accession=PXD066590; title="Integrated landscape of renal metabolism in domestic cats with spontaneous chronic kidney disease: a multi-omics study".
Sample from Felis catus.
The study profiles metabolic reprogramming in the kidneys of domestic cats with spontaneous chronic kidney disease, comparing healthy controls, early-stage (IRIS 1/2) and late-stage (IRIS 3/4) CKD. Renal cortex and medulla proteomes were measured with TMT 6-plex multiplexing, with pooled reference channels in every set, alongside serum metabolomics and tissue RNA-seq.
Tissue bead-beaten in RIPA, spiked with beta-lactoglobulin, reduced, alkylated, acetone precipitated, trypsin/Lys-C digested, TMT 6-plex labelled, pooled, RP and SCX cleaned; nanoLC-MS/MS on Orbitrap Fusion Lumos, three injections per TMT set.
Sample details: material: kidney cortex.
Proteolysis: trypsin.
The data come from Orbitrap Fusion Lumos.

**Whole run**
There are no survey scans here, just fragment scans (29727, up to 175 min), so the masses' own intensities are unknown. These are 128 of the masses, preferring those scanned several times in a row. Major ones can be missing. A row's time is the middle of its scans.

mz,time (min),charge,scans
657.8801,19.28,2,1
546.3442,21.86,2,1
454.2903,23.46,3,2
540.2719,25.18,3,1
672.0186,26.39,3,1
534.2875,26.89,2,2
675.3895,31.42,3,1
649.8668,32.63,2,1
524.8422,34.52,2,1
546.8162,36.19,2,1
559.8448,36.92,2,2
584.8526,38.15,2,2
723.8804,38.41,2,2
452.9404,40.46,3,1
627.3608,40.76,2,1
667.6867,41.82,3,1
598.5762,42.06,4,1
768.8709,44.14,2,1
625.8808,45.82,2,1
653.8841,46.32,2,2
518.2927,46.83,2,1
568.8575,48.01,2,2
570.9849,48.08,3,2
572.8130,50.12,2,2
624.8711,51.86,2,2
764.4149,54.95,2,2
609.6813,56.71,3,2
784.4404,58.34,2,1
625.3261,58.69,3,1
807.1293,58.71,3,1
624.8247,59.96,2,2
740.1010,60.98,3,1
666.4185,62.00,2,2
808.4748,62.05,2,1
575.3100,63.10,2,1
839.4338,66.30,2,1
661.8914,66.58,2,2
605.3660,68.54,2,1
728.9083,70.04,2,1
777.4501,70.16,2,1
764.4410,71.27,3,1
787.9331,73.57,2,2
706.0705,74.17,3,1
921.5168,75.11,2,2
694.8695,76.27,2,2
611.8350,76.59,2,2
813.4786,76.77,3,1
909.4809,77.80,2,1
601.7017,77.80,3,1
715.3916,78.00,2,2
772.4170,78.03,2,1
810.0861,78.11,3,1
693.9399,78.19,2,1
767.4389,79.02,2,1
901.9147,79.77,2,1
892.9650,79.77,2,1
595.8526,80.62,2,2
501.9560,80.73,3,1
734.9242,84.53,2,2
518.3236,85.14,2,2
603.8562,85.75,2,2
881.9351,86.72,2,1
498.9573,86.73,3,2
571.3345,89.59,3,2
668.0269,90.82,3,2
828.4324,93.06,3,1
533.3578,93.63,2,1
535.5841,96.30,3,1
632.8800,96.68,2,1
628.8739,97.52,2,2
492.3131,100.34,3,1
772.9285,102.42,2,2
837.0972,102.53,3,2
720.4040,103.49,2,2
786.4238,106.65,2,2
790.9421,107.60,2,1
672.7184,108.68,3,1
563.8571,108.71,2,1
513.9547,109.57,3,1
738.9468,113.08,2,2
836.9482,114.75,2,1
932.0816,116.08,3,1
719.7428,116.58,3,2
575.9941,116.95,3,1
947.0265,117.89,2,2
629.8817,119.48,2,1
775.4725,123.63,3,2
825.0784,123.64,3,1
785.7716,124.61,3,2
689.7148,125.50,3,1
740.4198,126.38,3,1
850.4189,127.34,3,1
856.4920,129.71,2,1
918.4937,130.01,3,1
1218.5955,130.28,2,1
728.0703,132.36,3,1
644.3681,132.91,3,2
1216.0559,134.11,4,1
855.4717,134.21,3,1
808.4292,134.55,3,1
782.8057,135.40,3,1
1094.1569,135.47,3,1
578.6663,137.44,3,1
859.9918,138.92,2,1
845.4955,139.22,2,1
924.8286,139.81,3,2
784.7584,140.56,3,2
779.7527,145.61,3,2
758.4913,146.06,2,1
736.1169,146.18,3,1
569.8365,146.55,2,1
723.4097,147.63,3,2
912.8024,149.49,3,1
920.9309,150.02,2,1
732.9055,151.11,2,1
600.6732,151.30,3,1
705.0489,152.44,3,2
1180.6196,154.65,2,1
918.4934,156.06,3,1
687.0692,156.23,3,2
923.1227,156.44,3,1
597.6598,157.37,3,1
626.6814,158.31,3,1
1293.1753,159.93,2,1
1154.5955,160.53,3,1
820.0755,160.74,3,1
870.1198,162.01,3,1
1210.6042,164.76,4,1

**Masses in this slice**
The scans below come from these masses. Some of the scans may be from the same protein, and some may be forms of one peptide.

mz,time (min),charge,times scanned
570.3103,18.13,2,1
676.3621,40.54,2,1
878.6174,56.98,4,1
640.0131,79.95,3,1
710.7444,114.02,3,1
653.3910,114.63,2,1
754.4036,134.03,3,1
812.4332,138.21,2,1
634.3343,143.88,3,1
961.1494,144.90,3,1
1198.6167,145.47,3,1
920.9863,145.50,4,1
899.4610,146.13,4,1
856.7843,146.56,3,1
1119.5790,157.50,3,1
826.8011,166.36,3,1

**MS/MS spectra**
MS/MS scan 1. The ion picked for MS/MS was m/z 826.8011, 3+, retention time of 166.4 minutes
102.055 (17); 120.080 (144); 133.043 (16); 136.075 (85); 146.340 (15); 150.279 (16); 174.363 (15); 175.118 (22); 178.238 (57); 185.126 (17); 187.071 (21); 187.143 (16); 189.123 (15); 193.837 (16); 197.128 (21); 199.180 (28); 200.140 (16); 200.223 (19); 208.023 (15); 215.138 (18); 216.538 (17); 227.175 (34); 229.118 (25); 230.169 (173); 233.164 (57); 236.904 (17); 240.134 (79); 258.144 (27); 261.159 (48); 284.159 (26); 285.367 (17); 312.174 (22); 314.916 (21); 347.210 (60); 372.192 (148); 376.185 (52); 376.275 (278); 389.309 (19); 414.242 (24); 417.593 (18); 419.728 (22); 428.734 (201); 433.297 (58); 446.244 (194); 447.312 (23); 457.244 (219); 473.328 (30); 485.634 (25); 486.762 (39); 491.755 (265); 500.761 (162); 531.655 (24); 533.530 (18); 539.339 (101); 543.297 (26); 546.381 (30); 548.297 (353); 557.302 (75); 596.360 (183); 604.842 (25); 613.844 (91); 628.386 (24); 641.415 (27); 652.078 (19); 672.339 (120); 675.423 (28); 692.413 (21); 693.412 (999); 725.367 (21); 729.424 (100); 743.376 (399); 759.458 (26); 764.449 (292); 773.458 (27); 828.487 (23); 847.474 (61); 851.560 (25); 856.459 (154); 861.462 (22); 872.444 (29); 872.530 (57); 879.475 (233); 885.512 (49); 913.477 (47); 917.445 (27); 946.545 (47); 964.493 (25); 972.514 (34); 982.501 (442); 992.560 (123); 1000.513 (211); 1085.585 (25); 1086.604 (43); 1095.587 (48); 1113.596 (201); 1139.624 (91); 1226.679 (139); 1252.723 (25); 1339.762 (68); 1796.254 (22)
Sequence: [TMT6plex]-TDPEALGSLLLFLDAPGYK[TMT6plex]
Confidence: 0.99
Lower-ranked matches: nothing close
Source protein: SH3 domain-containing protein (SH3TC1, A0ABI7ZJK5)
Annotated peaks: 376.275 = y(1) +K[TMT6plex]; 539.339 = y(2) +Y; 596.360 = y(3) +G; 693.412 = y(4) +P; 347.210 = y(4)(2+); 764.449 = y(5) +A; 879.475 = y(6) +D; 992.560 = y(7) +L; 1139.624 = y(8) +F; 446.244 = b(2) +[TMT6plex]-TD; 543.297 = b(3) +P; 672.339 = b(4) +E; 743.376 = b(5) +A; 856.459 = b(6) +L; 913.477 = b(7) +G; 1000.513 = b(8) +S; 1113.596 = b(9) +L; 1226.679 = b(10) +L; 1339.762 = b(11) +L; 861.462 = y(6)-H2O; 725.367 = b(5)-H2O; 982.501 = b(8)-H2O; 1095.587 = b(9)-H2O; 972.514 = a(8); 185.126 = int(AL); 187.071 = int(DA); 199.180 = int(LL-CO); 227.175 = int(LL); 229.118 = int(LD); 233.164 = int(LF-CO); 240.134 = int(LGS-H2O); 258.144 = int(LGS); 261.159 = int(LF); 376.185 = int(FLD); 102.055 = imm(E); 120.080 = imm(F); 136.075 = imm(Y); 230.169 = tag ion

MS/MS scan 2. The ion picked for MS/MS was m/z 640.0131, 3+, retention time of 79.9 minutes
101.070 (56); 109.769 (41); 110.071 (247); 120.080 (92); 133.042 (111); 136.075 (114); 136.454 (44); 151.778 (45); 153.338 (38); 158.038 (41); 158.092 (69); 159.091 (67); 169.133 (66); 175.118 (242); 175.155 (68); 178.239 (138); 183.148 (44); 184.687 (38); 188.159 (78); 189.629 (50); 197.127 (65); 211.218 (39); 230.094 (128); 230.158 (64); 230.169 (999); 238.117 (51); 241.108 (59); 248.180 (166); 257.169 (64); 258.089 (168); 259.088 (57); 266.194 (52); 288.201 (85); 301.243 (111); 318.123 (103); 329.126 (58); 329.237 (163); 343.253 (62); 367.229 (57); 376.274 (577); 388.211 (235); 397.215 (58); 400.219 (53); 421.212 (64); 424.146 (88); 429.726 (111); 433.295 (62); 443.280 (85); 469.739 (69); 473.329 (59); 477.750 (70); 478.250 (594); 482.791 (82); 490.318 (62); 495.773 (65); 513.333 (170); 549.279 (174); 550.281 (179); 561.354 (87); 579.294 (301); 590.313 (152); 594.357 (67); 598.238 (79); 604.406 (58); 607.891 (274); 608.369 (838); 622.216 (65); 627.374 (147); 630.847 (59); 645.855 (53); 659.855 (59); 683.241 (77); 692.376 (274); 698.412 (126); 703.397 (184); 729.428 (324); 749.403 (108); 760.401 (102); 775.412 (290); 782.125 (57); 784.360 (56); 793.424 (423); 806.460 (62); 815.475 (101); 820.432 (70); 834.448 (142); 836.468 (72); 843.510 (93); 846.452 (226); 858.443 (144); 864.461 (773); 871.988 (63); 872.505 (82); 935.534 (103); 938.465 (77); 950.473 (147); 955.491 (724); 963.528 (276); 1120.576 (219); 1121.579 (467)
Sequence: [TMT6plex]-SFDLTAVPC[Carbamidomethyl]ANHK[TMT6plex]
Confidence: 0.99
Lower-ranked matches: nothing close
Source protein: acetyl-CoA carboxylase (ACACB, A0ABI8AE72)
Annotated peaks: 376.274 = y(1) +K[TMT6plex]; 513.333 = y(2) +H; 257.169 = y(2)(2+); 627.374 = y(3) +N; 698.412 = y(4) +A; 858.443 = y(5) +C[Carbamidomethyl]; 429.726 = y(5)(2+); 955.491 = y(6) +P; 478.250 = y(6)(2+); 579.294 = b(3) +[TMT6plex]-SFD; 692.376 = b(4) +L; 793.424 = b(5) +T; 864.461 = b(6) +A; 963.528 = b(7) +V; 421.212 = y(5)-NH3(2+); 938.465 = y(6)-NH3; 469.739 = y(6)-NH3(2+); 775.412 = b(5)-H2O; 846.452 = b(6)-H2O; 836.468 = a(6); 935.534 = a(7); 329.126 = int(PC[Carbamidomethyl]A); 110.071 = imm(H); 120.080 = imm(F); 133.042 = imm(C(cam)); 230.169 = tag ion

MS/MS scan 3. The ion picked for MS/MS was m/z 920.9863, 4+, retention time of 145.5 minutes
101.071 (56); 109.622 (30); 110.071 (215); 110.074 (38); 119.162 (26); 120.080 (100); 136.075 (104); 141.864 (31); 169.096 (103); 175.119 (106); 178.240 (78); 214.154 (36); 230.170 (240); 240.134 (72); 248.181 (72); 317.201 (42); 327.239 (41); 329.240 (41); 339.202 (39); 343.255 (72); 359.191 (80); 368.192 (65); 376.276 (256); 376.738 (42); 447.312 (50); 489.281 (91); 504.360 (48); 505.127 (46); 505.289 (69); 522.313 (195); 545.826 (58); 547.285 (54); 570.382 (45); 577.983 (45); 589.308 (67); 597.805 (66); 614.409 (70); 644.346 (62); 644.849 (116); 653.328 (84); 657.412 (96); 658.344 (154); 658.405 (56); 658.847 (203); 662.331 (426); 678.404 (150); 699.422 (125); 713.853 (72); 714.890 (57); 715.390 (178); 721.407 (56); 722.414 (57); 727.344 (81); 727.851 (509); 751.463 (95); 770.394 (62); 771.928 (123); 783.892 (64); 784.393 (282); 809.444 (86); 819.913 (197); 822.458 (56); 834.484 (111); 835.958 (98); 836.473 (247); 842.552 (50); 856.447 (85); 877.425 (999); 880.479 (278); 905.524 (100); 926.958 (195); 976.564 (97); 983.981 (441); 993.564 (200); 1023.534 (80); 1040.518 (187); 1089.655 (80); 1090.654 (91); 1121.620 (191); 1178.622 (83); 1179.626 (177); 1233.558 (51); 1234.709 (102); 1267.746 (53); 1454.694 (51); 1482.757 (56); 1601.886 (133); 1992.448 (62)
Sequence: [TMT6plex]-LQVEHPC[Carbamidomethyl]TEMIADVNLPAAQLQIAMGVPLHR
Confidence: 0.99
Lower-ranked matches: nothing close
Source protein: acetyl-CoA carboxylase (ACACB, A0ABI8AE72)
Annotated peaks: 175.119 = y(1) +R; 522.313 = y(4) +PLH; 678.404 = y(6) +GV; 809.444 = y(7) +M; 880.479 = y(8) +A; 993.564 = y(9) +I; 1121.620 = y(10) +Q; 1234.709 = y(11) +L; 1601.886 = y(15); 343.255 = b(1) +[TMT6plex]-L; 570.382 = b(3) +QV; 699.422 = b(4) +E; 547.285 = b(7)(2+) +HPC[Carbamidomethyl]; 597.805 = b(8)(2+) +T; 662.331 = b(9)(2+) +E; 1454.694 = b(10) +M; 727.851 = b(10)(2+); 784.393 = b(11)(2+) +I; 819.913 = b(12)(2+) +A; 877.425 = b(13)(2+) +D; 926.958 = b(14)(2+) +V; 983.981 = b(15)(2+) +N; 1040.518 = b(16)(2+) +L; 505.289 = y(4)-NH3; 1482.757 = y(27)-H2O(2+); 653.328 = b(9)-H2O(2+); 169.096 = int(PA); 240.134 = int(PAA); 368.192 = int(PAAQ); 101.071 = imm(Q); 110.071 = imm(H); 230.170 = tag ion

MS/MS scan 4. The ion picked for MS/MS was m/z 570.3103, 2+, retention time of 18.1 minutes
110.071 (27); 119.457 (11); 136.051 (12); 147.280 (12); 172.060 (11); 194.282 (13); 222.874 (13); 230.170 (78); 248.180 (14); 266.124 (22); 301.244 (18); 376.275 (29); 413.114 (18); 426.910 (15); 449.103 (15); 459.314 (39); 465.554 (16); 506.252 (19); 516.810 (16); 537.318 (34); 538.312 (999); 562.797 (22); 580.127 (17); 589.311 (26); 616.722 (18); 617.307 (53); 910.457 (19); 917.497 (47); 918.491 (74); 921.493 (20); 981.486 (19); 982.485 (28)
Sequence: not identified

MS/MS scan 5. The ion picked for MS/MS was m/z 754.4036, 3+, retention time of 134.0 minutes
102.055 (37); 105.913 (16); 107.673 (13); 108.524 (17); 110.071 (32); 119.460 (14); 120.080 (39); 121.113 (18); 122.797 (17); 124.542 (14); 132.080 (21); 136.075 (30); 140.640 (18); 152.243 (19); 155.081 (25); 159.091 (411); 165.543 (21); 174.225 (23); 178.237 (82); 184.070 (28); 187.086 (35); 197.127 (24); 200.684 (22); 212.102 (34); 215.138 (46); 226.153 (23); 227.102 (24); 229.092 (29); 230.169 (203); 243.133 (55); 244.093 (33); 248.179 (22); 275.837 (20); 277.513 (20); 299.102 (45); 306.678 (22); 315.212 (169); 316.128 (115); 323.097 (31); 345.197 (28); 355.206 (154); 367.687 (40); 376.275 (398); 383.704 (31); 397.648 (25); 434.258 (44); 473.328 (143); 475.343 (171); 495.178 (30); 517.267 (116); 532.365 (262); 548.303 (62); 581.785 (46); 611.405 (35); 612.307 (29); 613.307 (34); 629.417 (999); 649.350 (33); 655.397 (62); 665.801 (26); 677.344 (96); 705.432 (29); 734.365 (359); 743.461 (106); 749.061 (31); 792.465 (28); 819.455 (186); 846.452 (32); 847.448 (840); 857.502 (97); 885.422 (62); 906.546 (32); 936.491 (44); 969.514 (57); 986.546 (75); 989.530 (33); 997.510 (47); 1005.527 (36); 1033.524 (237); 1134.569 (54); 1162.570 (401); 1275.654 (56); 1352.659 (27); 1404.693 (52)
Sequence: [TMT6plex]-GFNEGLWEIENNPGVK[TMT6plex]
Confidence: 0.99
Lower-ranked matches: nothing close
Source protein: PWWP domain-containing protein (HDGFL3, A0ABI7ZYB6)
Annotated peaks: 376.275 = y(1) +K[TMT6plex]; 475.343 = y(2) +V; 532.365 = y(3) +G; 629.417 = y(4) +P; 315.212 = y(4)(2+); 743.461 = y(5) +N; 857.502 = y(6) +N; 986.546 = y(7) +E; 434.258 = b(2) +[TMT6plex]-GF; 548.303 = b(3) +N; 677.344 = b(4) +E; 734.365 = b(5) +G; 847.448 = b(6) +L; 1033.524 = b(7) +W; 1162.570 = b(8) +E; 1275.654 = b(9) +I; 1404.693 = b(10) +E; 611.405 = y(4)-H2O; 969.514 = y(7)-NH3; 649.350 = a(4); 819.455 = a(6); 1005.527 = a(7); 1134.569 = a(8); 155.081 = int(PG); 212.102 = int(NP); 215.138 = int(EI-CO); 229.092 = int(NN); 243.133 = int(EI); 244.093 = int(NE); 316.128 = int(WE); 102.055 = imm(E); 120.080 = imm(F); 159.091 = imm(W); 230.169 = tag ion

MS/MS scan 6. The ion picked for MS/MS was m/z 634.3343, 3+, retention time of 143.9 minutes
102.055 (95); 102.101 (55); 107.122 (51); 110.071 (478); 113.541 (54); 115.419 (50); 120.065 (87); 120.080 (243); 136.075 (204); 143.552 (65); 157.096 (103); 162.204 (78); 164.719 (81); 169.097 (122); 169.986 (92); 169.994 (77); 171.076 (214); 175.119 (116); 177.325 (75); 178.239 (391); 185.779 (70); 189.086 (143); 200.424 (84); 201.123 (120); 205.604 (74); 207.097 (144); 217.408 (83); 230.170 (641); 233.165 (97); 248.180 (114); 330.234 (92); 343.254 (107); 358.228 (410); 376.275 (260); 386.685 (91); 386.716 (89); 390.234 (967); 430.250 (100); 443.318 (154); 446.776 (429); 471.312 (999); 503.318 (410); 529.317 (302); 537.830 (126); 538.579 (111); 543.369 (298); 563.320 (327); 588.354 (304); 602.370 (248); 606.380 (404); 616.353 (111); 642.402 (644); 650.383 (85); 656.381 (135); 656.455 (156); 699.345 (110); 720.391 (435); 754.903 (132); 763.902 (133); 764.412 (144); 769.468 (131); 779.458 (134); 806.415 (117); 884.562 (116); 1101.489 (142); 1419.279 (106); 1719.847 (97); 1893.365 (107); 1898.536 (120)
Sequence: [TMT6plex]-AEVIHLLSTMDSPAST
Confidence: 0.99
Lower-ranked matches: nothing close
Source protein: acetyl-CoA carboxylase (ACACB, A0ABI8AE72)
Annotated peaks: 120.065 = y(1) +T; 207.097 = y(2) +S; 430.250 = b(2) +[TMT6plex]-AE; 529.317 = b(3) +V; 642.402 = b(4) +I; 779.458 = b(5) +H; 390.234 = b(5)(2+); 446.776 = b(6)(2+) +L; 503.318 = b(7)(2+) +L; 720.391 = b(11)(2+); 763.902 = b(12)(2+) +S; 102.055 = y(1)-H2O; 189.086 = y(2)-H2O; 537.830 = b(8)-H2O(2+); 588.354 = b(9)-H2O(2+); 754.903 = b(12)-H2O(2+); 110.071 = imm(H); 230.170 = tag ion

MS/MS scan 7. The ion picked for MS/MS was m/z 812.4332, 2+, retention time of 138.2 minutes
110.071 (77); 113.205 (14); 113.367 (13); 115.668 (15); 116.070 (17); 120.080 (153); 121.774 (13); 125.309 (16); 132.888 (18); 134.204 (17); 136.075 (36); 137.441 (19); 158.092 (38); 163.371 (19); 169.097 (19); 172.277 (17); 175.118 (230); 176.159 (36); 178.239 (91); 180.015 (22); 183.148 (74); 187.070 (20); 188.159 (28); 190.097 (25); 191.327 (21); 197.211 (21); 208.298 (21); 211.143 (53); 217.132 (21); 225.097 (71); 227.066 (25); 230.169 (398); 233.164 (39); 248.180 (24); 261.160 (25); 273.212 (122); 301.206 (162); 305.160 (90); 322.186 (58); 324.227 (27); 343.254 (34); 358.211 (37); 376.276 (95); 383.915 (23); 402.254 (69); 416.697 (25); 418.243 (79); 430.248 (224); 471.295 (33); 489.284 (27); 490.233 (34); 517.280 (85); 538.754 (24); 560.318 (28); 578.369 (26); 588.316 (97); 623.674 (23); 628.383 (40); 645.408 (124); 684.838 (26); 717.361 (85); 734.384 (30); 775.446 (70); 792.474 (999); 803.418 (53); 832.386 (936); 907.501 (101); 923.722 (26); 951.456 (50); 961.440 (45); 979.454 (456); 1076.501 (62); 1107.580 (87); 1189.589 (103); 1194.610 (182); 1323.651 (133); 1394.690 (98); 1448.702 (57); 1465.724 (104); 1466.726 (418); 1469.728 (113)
Sequence: [TMT6plex]-AESAEDFPILFR
Confidence: 0.99
Lower-ranked matches: nothing close
Source protein: acetyl-CoA carboxylase (ACACB, A0ABI8AE72)
Annotated peaks: 175.118 = y(1) +R; 322.186 = y(2) +F; 645.408 = y(5) +PIL; 792.474 = y(6) +F; 907.501 = y(7) +D; 1107.580 = y(9) +AE; 1194.610 = y(10) +S; 1323.651 = y(11) +E; 301.206 = b(1) +[TMT6plex]-A; 430.248 = b(2) +E; 517.280 = b(3) +S; 588.316 = b(4) +A; 717.361 = b(5) +E; 832.386 = b(6) +D; 979.454 = b(7) +F; 1076.501 = b(8) +P; 1189.589 = b(9) +I; 158.092 = y(1)-NH3; 305.160 = y(2)-NH3; 418.243 = y(3)-NH3; 628.383 = y(5)-NH3; 775.446 = y(6)-NH3; 961.440 = b(7)-H2O; 273.212 = a(1); 402.254 = a(2); 489.284 = a(3); 951.456 = a(7); 803.418 = p-H2O(2+); 183.148 = int(PI-CO); 211.143 = int(PI); 233.164 = int(LF-CO); 261.160 = int(LF); 324.227 = int(PIL); 358.211 = int(FPI); 471.295 = int(FPIL); 120.080 = imm(F); 230.169 = tag ion

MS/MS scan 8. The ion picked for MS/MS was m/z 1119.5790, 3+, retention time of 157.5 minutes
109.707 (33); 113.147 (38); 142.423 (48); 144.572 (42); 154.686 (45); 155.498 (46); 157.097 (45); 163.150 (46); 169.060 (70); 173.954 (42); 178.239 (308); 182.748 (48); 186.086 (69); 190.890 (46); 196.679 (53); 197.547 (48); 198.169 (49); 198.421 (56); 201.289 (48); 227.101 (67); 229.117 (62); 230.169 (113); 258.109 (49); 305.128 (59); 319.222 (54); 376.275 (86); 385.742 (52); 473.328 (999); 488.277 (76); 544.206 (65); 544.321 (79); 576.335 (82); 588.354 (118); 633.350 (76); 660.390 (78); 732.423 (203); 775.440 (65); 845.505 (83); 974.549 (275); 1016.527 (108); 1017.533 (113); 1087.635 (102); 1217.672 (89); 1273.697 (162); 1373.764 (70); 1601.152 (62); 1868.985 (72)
Sequence: [TMT6plex]-AFQGVLELEGVEGQELFYTPEMADPK[TMT6plex] at M+1
Confidence: 0.90
Lower-ranked matches: nothing close
Source protein: Agrin (AGRN, A0ABI7YBZ4)
Annotated peaks: 376.275 = y(1) +K[TMT6plex]; 473.328 = y(2) +P; 588.354 = y(3) +D; 1016.527 = y(7); 576.335 = b(3) +[TMT6plex]-AFQ; 633.350 = b(4) +G; 732.423 = b(5) +V; 845.505 = b(6) +L; 974.549 = b(7) +E; 1087.635 = b(8) +L; 1273.697 = b(10) +EG; 157.097 = int(GV); 186.086 = int(QG); 227.101 = int(PE); 229.117 = int(VE); 258.109 = int(QE); 544.206 = int(PEMAD); 230.169 = tag ion; 1017.533 = y(7) M+1

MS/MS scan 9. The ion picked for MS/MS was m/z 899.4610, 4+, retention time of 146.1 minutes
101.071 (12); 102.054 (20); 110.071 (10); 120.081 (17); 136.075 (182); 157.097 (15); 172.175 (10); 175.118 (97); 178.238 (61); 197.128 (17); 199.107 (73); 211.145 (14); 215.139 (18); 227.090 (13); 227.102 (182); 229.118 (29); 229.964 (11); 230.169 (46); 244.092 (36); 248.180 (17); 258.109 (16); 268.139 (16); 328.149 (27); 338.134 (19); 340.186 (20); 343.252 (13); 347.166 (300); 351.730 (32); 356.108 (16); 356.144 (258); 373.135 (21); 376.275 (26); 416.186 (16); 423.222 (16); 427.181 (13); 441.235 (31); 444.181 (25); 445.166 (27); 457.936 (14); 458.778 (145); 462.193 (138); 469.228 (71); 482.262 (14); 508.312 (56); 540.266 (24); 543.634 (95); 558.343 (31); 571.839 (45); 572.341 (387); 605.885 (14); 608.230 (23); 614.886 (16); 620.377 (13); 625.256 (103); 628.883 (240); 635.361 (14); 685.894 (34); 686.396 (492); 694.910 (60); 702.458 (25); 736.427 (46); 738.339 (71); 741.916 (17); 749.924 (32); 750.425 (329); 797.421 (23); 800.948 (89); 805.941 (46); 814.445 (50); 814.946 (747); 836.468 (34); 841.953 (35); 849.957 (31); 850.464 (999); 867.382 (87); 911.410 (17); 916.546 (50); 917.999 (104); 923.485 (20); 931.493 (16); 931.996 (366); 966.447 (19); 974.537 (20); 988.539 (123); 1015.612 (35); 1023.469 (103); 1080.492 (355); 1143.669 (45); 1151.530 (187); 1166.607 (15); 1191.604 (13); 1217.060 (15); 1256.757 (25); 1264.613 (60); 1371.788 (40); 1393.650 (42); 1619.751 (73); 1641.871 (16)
Sequence: [TMT6plex]-K[TMT6plex]DVDVQIDQEAYLPEEIAGGVEIYN[Deamidated]GDR
Confidence: 0.99
Lower-ranked matches: nothing close
Source protein: ATPase H+ transporting V1 subunit E1 (ATP6V1E1, A0ABI7Z0R8)
Annotated peaks: 175.118 = y(1) +R; 347.166 = y(3) +GD; 462.193 = y(4) +N[Deamidated]; 625.256 = y(5) +Y; 738.339 = y(6) +I; 867.382 = y(7) +E; 966.447 = y(8) +V; 1023.469 = y(9) +G; 1080.492 = y(10) +G; 1151.530 = y(11) +A; 1264.613 = y(12) +I; 1393.650 = y(13) +E; 1619.751 = y(15) +PE; 702.458 = b(2) +[TMT6plex]-K[TMT6plex]D; 351.730 = b(2)(2+); 916.546 = b(4) +VD; 458.778 = b(4)(2+); 1015.612 = b(5) +V; 508.312 = b(5)(2+); 1143.669 = b(6) +Q; 572.341 = b(6)(2+); 1256.757 = b(7) +I; 628.883 = b(7)(2+); 1371.788 = b(8) +D; 686.396 = b(8)(2+); 750.425 = b(9)(2+) +Q; 814.946 = b(10)(2+) +E; 850.464 = b(11)(2+) +A; 931.996 = b(12)(2+) +Y; 988.539 = b(13)(2+) +L; 444.181 = y(4)-H2O; 445.166 = y(4)-NH3; 608.230 = y(5)-NH3; 741.916 = b(9)-NH3(2+); 805.941 = b(10)-H2O(2+); 841.953 = b(11)-NH3(2+); 923.485 = b(12)-NH3(2+); 157.097 = int(GV); 199.107 = int(PE-CO); 211.145 = int(LP); 227.102 = int(PE); 229.118 = int(ID); 244.092 = int(DQ); 258.109 = int(QE); 338.134 = int(PEE-H2O); 340.186 = int(LPE); 356.144 = int(PEE); 373.135 = int(DQE); 469.228 = int(LPEE); 540.266 = int(PEEIA); 101.071 = imm(Q); 102.054 = imm(E); 136.075 = imm(Y); 230.169 = tag ion

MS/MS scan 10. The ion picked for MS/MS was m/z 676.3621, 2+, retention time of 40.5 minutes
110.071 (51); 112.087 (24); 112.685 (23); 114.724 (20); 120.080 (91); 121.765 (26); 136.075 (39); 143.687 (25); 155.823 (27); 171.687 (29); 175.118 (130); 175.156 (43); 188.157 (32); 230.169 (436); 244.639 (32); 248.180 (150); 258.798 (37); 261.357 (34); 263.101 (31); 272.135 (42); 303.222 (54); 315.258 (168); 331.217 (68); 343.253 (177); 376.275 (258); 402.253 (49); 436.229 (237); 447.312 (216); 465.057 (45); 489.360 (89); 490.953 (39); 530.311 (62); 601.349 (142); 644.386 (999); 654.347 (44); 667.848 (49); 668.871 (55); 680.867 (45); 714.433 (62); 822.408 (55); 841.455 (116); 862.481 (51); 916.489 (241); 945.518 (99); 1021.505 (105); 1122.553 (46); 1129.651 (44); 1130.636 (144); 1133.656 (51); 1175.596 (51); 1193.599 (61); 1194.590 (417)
Sequence: [TMT6plex]-TAQAISDFNR
Confidence: 0.99
Lower-ranked matches: nothing close
Source protein: acetyl-CoA carboxylase (ACACB, A0ABI8AE72)
Annotated peaks: 175.118 = y(1) +R; 436.229 = y(3) +FN; 822.408 = y(7); 1021.505 = y(9) +AQ; 331.217 = b(1) +[TMT6plex]-T; 402.253 = b(2) +A; 530.311 = b(3) +Q; 601.349 = b(4) +A; 714.433 = b(5) +I; 916.489 = b(7) +SD; 272.135 = y(2)-NH3; 303.222 = a(1); 667.848 = p-NH3(2+); 112.087 = imm(R-NH3); 120.080 = imm(F); 230.169 = tag ion

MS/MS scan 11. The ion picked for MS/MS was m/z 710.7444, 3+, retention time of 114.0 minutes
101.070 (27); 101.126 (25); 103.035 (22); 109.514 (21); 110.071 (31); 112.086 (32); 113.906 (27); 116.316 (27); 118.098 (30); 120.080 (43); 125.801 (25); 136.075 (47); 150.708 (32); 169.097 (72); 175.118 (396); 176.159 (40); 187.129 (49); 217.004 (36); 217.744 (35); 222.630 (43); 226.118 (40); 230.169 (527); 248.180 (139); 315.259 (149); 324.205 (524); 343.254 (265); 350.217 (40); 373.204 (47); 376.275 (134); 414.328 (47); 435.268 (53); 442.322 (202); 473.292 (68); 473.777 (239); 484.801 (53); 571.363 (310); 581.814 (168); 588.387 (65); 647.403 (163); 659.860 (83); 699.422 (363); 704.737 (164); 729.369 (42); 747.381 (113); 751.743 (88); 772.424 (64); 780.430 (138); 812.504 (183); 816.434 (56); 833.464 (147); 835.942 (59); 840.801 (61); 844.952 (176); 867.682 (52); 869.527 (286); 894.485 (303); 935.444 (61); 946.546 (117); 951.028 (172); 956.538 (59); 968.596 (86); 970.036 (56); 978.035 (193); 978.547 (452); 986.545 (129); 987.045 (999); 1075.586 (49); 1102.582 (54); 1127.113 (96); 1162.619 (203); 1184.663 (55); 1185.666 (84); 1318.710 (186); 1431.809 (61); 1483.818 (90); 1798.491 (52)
Sequence: [TMT6plex]-LVEQLGVSELADK[TMT6plex]DR
Confidence: 0.99
Lower-ranked matches: nothing close
Source protein: acetyl-CoA carboxylase (ACACB, A0ABI8AE72)
Annotated peaks: 175.118 = y(1) +R; 647.403 = y(3) +K[TMT6plex]D; 324.205 = y(3)(2+); 833.464 = y(5) +AD; 946.546 = y(6) +L; 473.777 = y(6)(2+); 1075.586 = y(7) +E; 1162.619 = y(8) +S; 581.814 = y(8)(2+); 1318.710 = y(10) +GV; 659.860 = y(10)(2+); 780.430 = y(12)(2+) +QL; 844.952 = y(13)(2+) +E; 894.485 = y(14)(2+) +V; 343.254 = b(1) +[TMT6plex]-L; 442.322 = b(2) +V; 571.363 = b(3) +E; 699.422 = b(4) +Q; 812.504 = b(5) +L; 869.527 = b(6) +G; 968.596 = b(7) +V; 1184.663 = b(9) +SE; 1483.818 = b(12) +LAD; 978.547 = b(14)(2+) +K[TMT6plex]D; 373.204 = y(4)-NH3(2+); 816.434 = y(5)-NH3; 835.942 = y(13)-H2O(2+); 970.036 = b(14)-NH3(2+); 315.259 = a(1); 414.328 = a(2); 704.737 = p-H2O(3+); 473.292 = int(DK[TMT6plex]); 101.070 = imm(Q); 112.086 = imm(R-NH3); 230.169 = tag ion

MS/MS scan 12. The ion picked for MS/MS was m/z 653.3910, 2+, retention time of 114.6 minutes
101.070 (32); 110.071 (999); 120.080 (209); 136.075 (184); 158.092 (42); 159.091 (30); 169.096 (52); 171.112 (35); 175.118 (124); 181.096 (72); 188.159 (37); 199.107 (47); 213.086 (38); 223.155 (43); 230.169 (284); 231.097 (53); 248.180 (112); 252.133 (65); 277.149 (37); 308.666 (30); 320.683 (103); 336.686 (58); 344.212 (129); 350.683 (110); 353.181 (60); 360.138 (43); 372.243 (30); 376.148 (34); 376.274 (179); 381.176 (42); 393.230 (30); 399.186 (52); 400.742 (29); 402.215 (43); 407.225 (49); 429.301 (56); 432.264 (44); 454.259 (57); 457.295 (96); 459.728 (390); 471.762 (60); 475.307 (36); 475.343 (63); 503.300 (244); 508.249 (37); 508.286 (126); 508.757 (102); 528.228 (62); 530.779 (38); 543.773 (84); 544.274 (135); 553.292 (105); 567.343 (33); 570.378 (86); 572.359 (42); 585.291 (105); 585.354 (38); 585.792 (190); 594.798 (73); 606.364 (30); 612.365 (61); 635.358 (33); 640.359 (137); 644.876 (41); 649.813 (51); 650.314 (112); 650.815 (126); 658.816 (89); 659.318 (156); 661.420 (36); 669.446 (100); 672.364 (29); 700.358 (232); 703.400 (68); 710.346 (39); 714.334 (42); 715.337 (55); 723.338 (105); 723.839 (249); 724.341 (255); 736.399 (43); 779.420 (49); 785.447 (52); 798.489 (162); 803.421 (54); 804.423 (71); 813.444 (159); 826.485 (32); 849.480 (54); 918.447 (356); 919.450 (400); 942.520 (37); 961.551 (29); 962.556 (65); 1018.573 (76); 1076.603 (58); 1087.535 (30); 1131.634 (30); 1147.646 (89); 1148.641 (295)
Sequence: [TMT6plex]-NILVEYGLR
Confidence: 0.90
Lower-ranked matches: nothing close
Source protein: acetyl-CoA carboxylase (ACACB, A0ABI8AE72)
Annotated peaks: 175.118 = y(1) +R; 508.286 = y(4) +YGL; 736.399 = y(6) +VE; 849.480 = y(7) +L; 962.556 = y(8) +I; 344.212 = b(1) +[TMT6plex]-N; 457.295 = b(2) +I; 570.378 = b(3) +L; 669.446 = b(4) +V; 798.489 = b(5) +E; 961.551 = b(6) +Y; 1018.573 = b(7) +G; 158.092 = y(1)-NH3; 429.301 = a(2); 644.876 = p-NH3(2+); 136.075 = imm(Y); 230.169 = tag ion

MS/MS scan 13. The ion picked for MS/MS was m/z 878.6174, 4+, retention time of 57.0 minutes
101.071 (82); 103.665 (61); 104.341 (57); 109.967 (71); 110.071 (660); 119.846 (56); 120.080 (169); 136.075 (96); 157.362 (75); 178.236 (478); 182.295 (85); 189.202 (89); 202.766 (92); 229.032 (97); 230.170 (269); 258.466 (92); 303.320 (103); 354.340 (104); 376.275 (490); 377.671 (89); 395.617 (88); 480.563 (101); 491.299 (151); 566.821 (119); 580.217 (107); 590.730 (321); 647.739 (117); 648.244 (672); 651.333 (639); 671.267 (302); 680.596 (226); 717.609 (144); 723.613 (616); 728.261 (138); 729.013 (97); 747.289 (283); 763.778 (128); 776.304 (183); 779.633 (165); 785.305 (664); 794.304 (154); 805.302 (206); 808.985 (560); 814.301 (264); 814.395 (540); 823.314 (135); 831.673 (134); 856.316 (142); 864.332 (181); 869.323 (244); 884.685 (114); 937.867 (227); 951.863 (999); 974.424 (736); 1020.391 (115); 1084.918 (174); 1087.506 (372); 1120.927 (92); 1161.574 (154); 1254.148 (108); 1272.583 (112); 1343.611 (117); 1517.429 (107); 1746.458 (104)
Sequence: [TMT6plex]-C[Carbamidomethyl]C[Carbamidomethyl]EDRDDDC[Carbamidomethyl]ATQFHEANALC[Carbamidomethyl]YC[Carbamidomethyl]DK[TMT6plex]
Confidence: 0.99
Lower-ranked matches: nothing close
Source protein: SMB domain-containing protein (TINAG, A0ABI7X2L2)
Annotated peaks: 376.275 = y(1) +K[TMT6plex]; 491.299 = y(2) +D; 651.333 = y(3) +C[Carbamidomethyl]; 814.395 = y(4) +Y; 974.424 = y(5) +C[Carbamidomethyl]; 1087.506 = y(6) +L; 1272.583 = y(8) +NA; 1343.611 = y(9) +A; 794.304 = b(4); 590.730 = b(7)(2+) +RDD; 648.244 = b(8)(2+) +D; 728.261 = b(9)(2+) +C[Carbamidomethyl]; 763.778 = b(10)(2+) +A; 814.301 = b(11)(2+) +T; 951.863 = b(13)(2+) +QF; 1020.391 = b(14)(2+) +H; 680.596 = b(14)(3+); 1084.918 = b(15)(2+) +E; 723.613 = b(15)(3+); 747.289 = b(16)(3+) +A; 785.305 = b(17)(3+) +N; 808.985 = b(18)(3+) +A; 805.302 = b(11)-H2O(2+); 869.323 = b(12)-H2O(2+); 101.071 = imm(Q); 110.071 = imm(H); 120.080 = imm(F); 136.075 = imm(Y); 230.170 = tag ion

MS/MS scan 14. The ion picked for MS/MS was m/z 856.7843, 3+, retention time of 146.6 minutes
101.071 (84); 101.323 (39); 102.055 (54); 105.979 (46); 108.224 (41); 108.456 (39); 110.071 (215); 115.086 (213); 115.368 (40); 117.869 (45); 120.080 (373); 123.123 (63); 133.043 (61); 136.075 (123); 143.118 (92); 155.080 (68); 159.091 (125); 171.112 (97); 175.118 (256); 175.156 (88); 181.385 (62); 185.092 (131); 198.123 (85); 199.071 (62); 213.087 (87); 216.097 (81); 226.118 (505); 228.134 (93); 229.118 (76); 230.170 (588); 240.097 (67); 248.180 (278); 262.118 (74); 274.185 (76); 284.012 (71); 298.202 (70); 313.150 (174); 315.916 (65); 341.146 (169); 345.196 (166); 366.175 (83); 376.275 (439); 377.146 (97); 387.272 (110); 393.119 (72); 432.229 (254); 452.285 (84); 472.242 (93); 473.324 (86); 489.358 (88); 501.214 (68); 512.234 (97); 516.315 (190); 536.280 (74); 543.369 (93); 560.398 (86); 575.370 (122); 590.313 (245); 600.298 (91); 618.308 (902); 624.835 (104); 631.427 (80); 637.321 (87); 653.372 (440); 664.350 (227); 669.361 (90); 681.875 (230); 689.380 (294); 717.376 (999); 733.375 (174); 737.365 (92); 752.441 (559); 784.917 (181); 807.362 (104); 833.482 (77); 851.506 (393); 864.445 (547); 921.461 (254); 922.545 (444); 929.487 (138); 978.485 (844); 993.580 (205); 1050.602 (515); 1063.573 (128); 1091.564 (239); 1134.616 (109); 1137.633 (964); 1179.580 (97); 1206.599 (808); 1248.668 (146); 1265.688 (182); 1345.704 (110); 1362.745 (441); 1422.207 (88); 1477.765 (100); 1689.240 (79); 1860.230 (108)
Sequence: [TMT6plex]-DSWVFGGIDPQSGAAVVHEIVR
Confidence: 0.99
Lower-ranked matches: nothing close
Source protein: Folate hydrolase 1 (FOLH1, A0ABI7Y0K5)
Annotated peaks: 175.118 = y(1) +R; 274.185 = y(2) +V; 387.272 = y(3) +I; 516.315 = y(4) +E; 653.372 = y(5) +H; 752.441 = y(6) +V; 851.506 = y(7) +V; 922.545 = y(8) +A; 993.580 = y(9) +A; 1050.602 = y(10) +G; 1137.633 = y(11) +S; 1265.688 = y(12) +Q; 1362.745 = y(13) +P; 681.875 = y(13)(2+); 1477.765 = y(14) +D; 345.196 = b(1) +[TMT6plex]-D; 432.229 = b(2) +S; 618.308 = b(3) +W; 717.376 = b(4) +V; 864.445 = b(5) +F; 921.461 = b(6) +G; 978.485 = b(7) +G; 1091.564 = b(8) +I; 1206.599 = b(9) +D; 1248.668 = y(12)-NH3; 624.835 = y(12)-NH3(2+); 1345.704 = y(13)-NH3; 600.298 = b(3)-H2O; 590.313 = a(3); 689.380 = a(4); 1063.573 = a(8); 143.118 = int(GI-CO); 171.112 = int(GI); 185.092 = int(DP-CO); 198.123 = int(PQ-CO); 213.087 = int(DP); 216.097 = int(QS); 226.118 = int(PQ); 228.134 = int(GGI); 229.118 = int(ID); 262.118 = int(FGG); 313.150 = int(PQS); 341.146 = int(DPQ); 366.175 = int(VHE); 101.071 = imm(Q); 102.055 = imm(E); 110.071 = imm(H); 120.080 = imm(F); 159.091 = imm(W); 230.170 = tag ion

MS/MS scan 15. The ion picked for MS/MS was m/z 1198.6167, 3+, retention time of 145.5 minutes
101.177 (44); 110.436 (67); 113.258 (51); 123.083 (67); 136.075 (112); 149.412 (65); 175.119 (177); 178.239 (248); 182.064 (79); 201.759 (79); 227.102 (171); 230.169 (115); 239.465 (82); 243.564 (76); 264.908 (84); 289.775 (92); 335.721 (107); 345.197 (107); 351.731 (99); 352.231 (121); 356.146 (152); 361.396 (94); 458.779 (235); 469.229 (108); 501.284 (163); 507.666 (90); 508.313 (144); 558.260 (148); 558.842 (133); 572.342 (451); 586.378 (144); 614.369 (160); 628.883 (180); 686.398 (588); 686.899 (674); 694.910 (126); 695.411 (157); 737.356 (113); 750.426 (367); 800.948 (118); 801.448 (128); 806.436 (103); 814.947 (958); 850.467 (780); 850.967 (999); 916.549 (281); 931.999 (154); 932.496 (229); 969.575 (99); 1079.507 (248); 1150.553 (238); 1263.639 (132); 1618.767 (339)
Relative to scan 9, the neutral mass is about 0.99 Da lighter. Shared peaks include scan 9's b(6)(2+), b(7)(2+), b(8)(2+), b(9)(2+), b(10)(2+), b(11)(2+), b(12)(2+) and y(1). Shifted by that mass: that scan's y(6) to 737.356, y(10) to 1079.507, y(11) to 1150.553, y(12) to 1263.639, y(15) to 1618.767.
Sequence: [TMT6plex]-K[TMT6plex]DVDVQIDQEAYLPEEIAGGVEIYNGDR
Confidence: 0.99
Lower-ranked matches: nothing close
Source protein: ATPase H+ transporting V1 subunit E1 (ATP6V1E1, A0ABI7Z0R8)
Annotated peaks: 175.119 = y(1) +R; 737.356 = y(6); 1079.507 = y(10); 1150.553 = y(11) +A; 1263.639 = y(12) +I; 1618.767 = y(15) +PEE; 351.731 = b(2)(2+) +[TMT6plex]-K[TMT6plex]D; 916.549 = b(4) +VD; 458.779 = b(4)(2+); 508.313 = b(5)(2+) +V; 572.342 = b(6)(2+) +Q; 628.883 = b(7)(2+) +I; 686.398 = b(8)(2+) +D; 750.426 = b(9)(2+) +Q; 814.947 = b(10)(2+) +E; 850.467 = b(11)(2+) +A; 931.999 = b(12)(2+) +Y; 806.436 = b(10)-NH3(2+); 227.102 = int(PE); 356.146 = int(PEE); 469.229 = int(LPEE); 136.075 = imm(Y); 230.169 = tag ion; 686.899 = b(8)(2+) M+1; 850.967 = b(11)(2+) M+1; 932.496 = b(12)(2+) M+1

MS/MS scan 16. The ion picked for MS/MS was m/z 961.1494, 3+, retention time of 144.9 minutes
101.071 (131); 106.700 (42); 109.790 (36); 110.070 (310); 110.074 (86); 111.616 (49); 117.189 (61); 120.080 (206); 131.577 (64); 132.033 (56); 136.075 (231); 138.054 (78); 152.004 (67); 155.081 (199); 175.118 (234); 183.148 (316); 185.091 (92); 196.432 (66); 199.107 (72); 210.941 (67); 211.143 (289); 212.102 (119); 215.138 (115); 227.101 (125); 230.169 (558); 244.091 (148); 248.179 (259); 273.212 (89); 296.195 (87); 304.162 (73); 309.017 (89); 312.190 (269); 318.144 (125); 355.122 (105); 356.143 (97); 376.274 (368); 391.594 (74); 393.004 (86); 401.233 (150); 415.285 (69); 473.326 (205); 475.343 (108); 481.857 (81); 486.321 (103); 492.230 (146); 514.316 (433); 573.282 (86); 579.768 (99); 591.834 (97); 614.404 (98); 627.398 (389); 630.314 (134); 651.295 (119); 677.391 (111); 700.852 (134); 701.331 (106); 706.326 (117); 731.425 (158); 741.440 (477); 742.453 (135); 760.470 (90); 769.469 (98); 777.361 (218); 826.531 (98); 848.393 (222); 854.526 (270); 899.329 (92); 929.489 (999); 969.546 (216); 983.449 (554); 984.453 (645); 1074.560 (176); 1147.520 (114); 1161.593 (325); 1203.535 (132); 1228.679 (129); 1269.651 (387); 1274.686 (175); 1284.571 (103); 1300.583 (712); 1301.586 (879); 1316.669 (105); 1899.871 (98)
Sequence: [TMT6plex]-GNILNLN[Deamidated]GAGDPLTPGYPANEYAYR at M+1
Confidence: 0.90
Lower-ranked matches: nothing close
Source protein: Folate hydrolase 1 (FOLH1, A0ABI7Y0K5)
Annotated peaks: 175.118 = y(1) +R; 701.331 = y(5); 983.449 = y(8) +PAN; 492.230 = y(8)(2+); 1203.535 = y(10) +GY; 1300.583 = y(11) +P; 401.233 = b(2) +[TMT6plex]-GN; 514.316 = b(3) +I; 627.398 = b(4) +L; 741.440 = b(5) +N; 854.526 = b(6) +L; 969.546 = b(7) +N[Deamidated]; 1269.651 = b(11); 486.321 = a(3); 826.531 = a(6); 244.091 = int(N[Deamidated]GA); 312.190 = int(PLT); 318.144 = int(PGY); 136.075 = imm(Y); 230.169 = tag ion; 984.453 = y(8) M+1; 1301.586 = y(11) M+1

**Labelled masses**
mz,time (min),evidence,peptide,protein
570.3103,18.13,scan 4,unassigned,-
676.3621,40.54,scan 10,[TMT6plex]-TAQAISDFNR,ACACB
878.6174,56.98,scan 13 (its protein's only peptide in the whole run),[TMT6plex]-C[Carbamidomethyl]C[Carbamidomethyl]EDRDDDC[Carbamidomethyl]ATQFHEANALC[Carbamidomethyl]YC[Carbamidomethyl]DK[TMT6plex],TINAG (rests on one peptide)
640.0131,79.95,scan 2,[TMT6plex]-SFDLTAVPC[Carbamidomethyl]ANHK[TMT6plex],ACACB
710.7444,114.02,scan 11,[TMT6plex]-LVEQLGVSELADK[TMT6plex]DR,ACACB
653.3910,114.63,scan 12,[TMT6plex]-NILVEYGLR,ACACB
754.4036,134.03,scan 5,[TMT6plex]-GFNEGLWEIENNPGVK[TMT6plex],HDGFL3
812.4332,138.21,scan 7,[TMT6plex]-AESAEDFPILFR,ACACB
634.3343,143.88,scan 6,[TMT6plex]-AEVIHLLSTMDSPAST,ACACB
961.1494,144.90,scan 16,[TMT6plex]-GNILNLN[Deamidated]GAGDPLTPGYPANEYAYR at M+1,FOLH1
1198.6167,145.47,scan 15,[TMT6plex]-K[TMT6plex]DVDVQIDQEAYLPEEIAGGVEIYNGDR,ATP6V1E1
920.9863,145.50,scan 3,[TMT6plex]-LQVEHPC[Carbamidomethyl]TEMIADVNLPAAQLQIAMGVPLHR,ACACB
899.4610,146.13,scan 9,[TMT6plex]-K[TMT6plex]DVDVQIDQEAYLPEEIAGGVEIYN[Deamidated]GDR,ATP6V1E1
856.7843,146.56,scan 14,[TMT6plex]-DSWVFGGIDPQSGAAVVHEIVR,FOLH1
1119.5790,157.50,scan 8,[TMT6plex]-AFQGVLELEGVEGQELFYTPEMADPK[TMT6plex] at M+1,AGRN
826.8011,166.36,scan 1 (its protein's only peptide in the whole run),[TMT6plex]-TDPEALGSLLLFLDAPGYK[TMT6plex],SH3TC1 (rests on one peptide)

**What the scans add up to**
- Scans 2, 3, 6, 7, 10, 11 and 12: 7 peptides of acetyl-CoA carboxylase (ACACB, A0ABI8AE72). These scans cover residues 465-476, 583-613, 1449-1457, 1505-1517, 2135-2144, 2256-2270 and 2441-2456 of its 2456 residues.
- Scans 14 and 16: 2 peptides of Folate hydrolase 1 (FOLH1, A0ABI7Y0K5). These scans cover residues 257-281 and 380-401 of its 751 residues.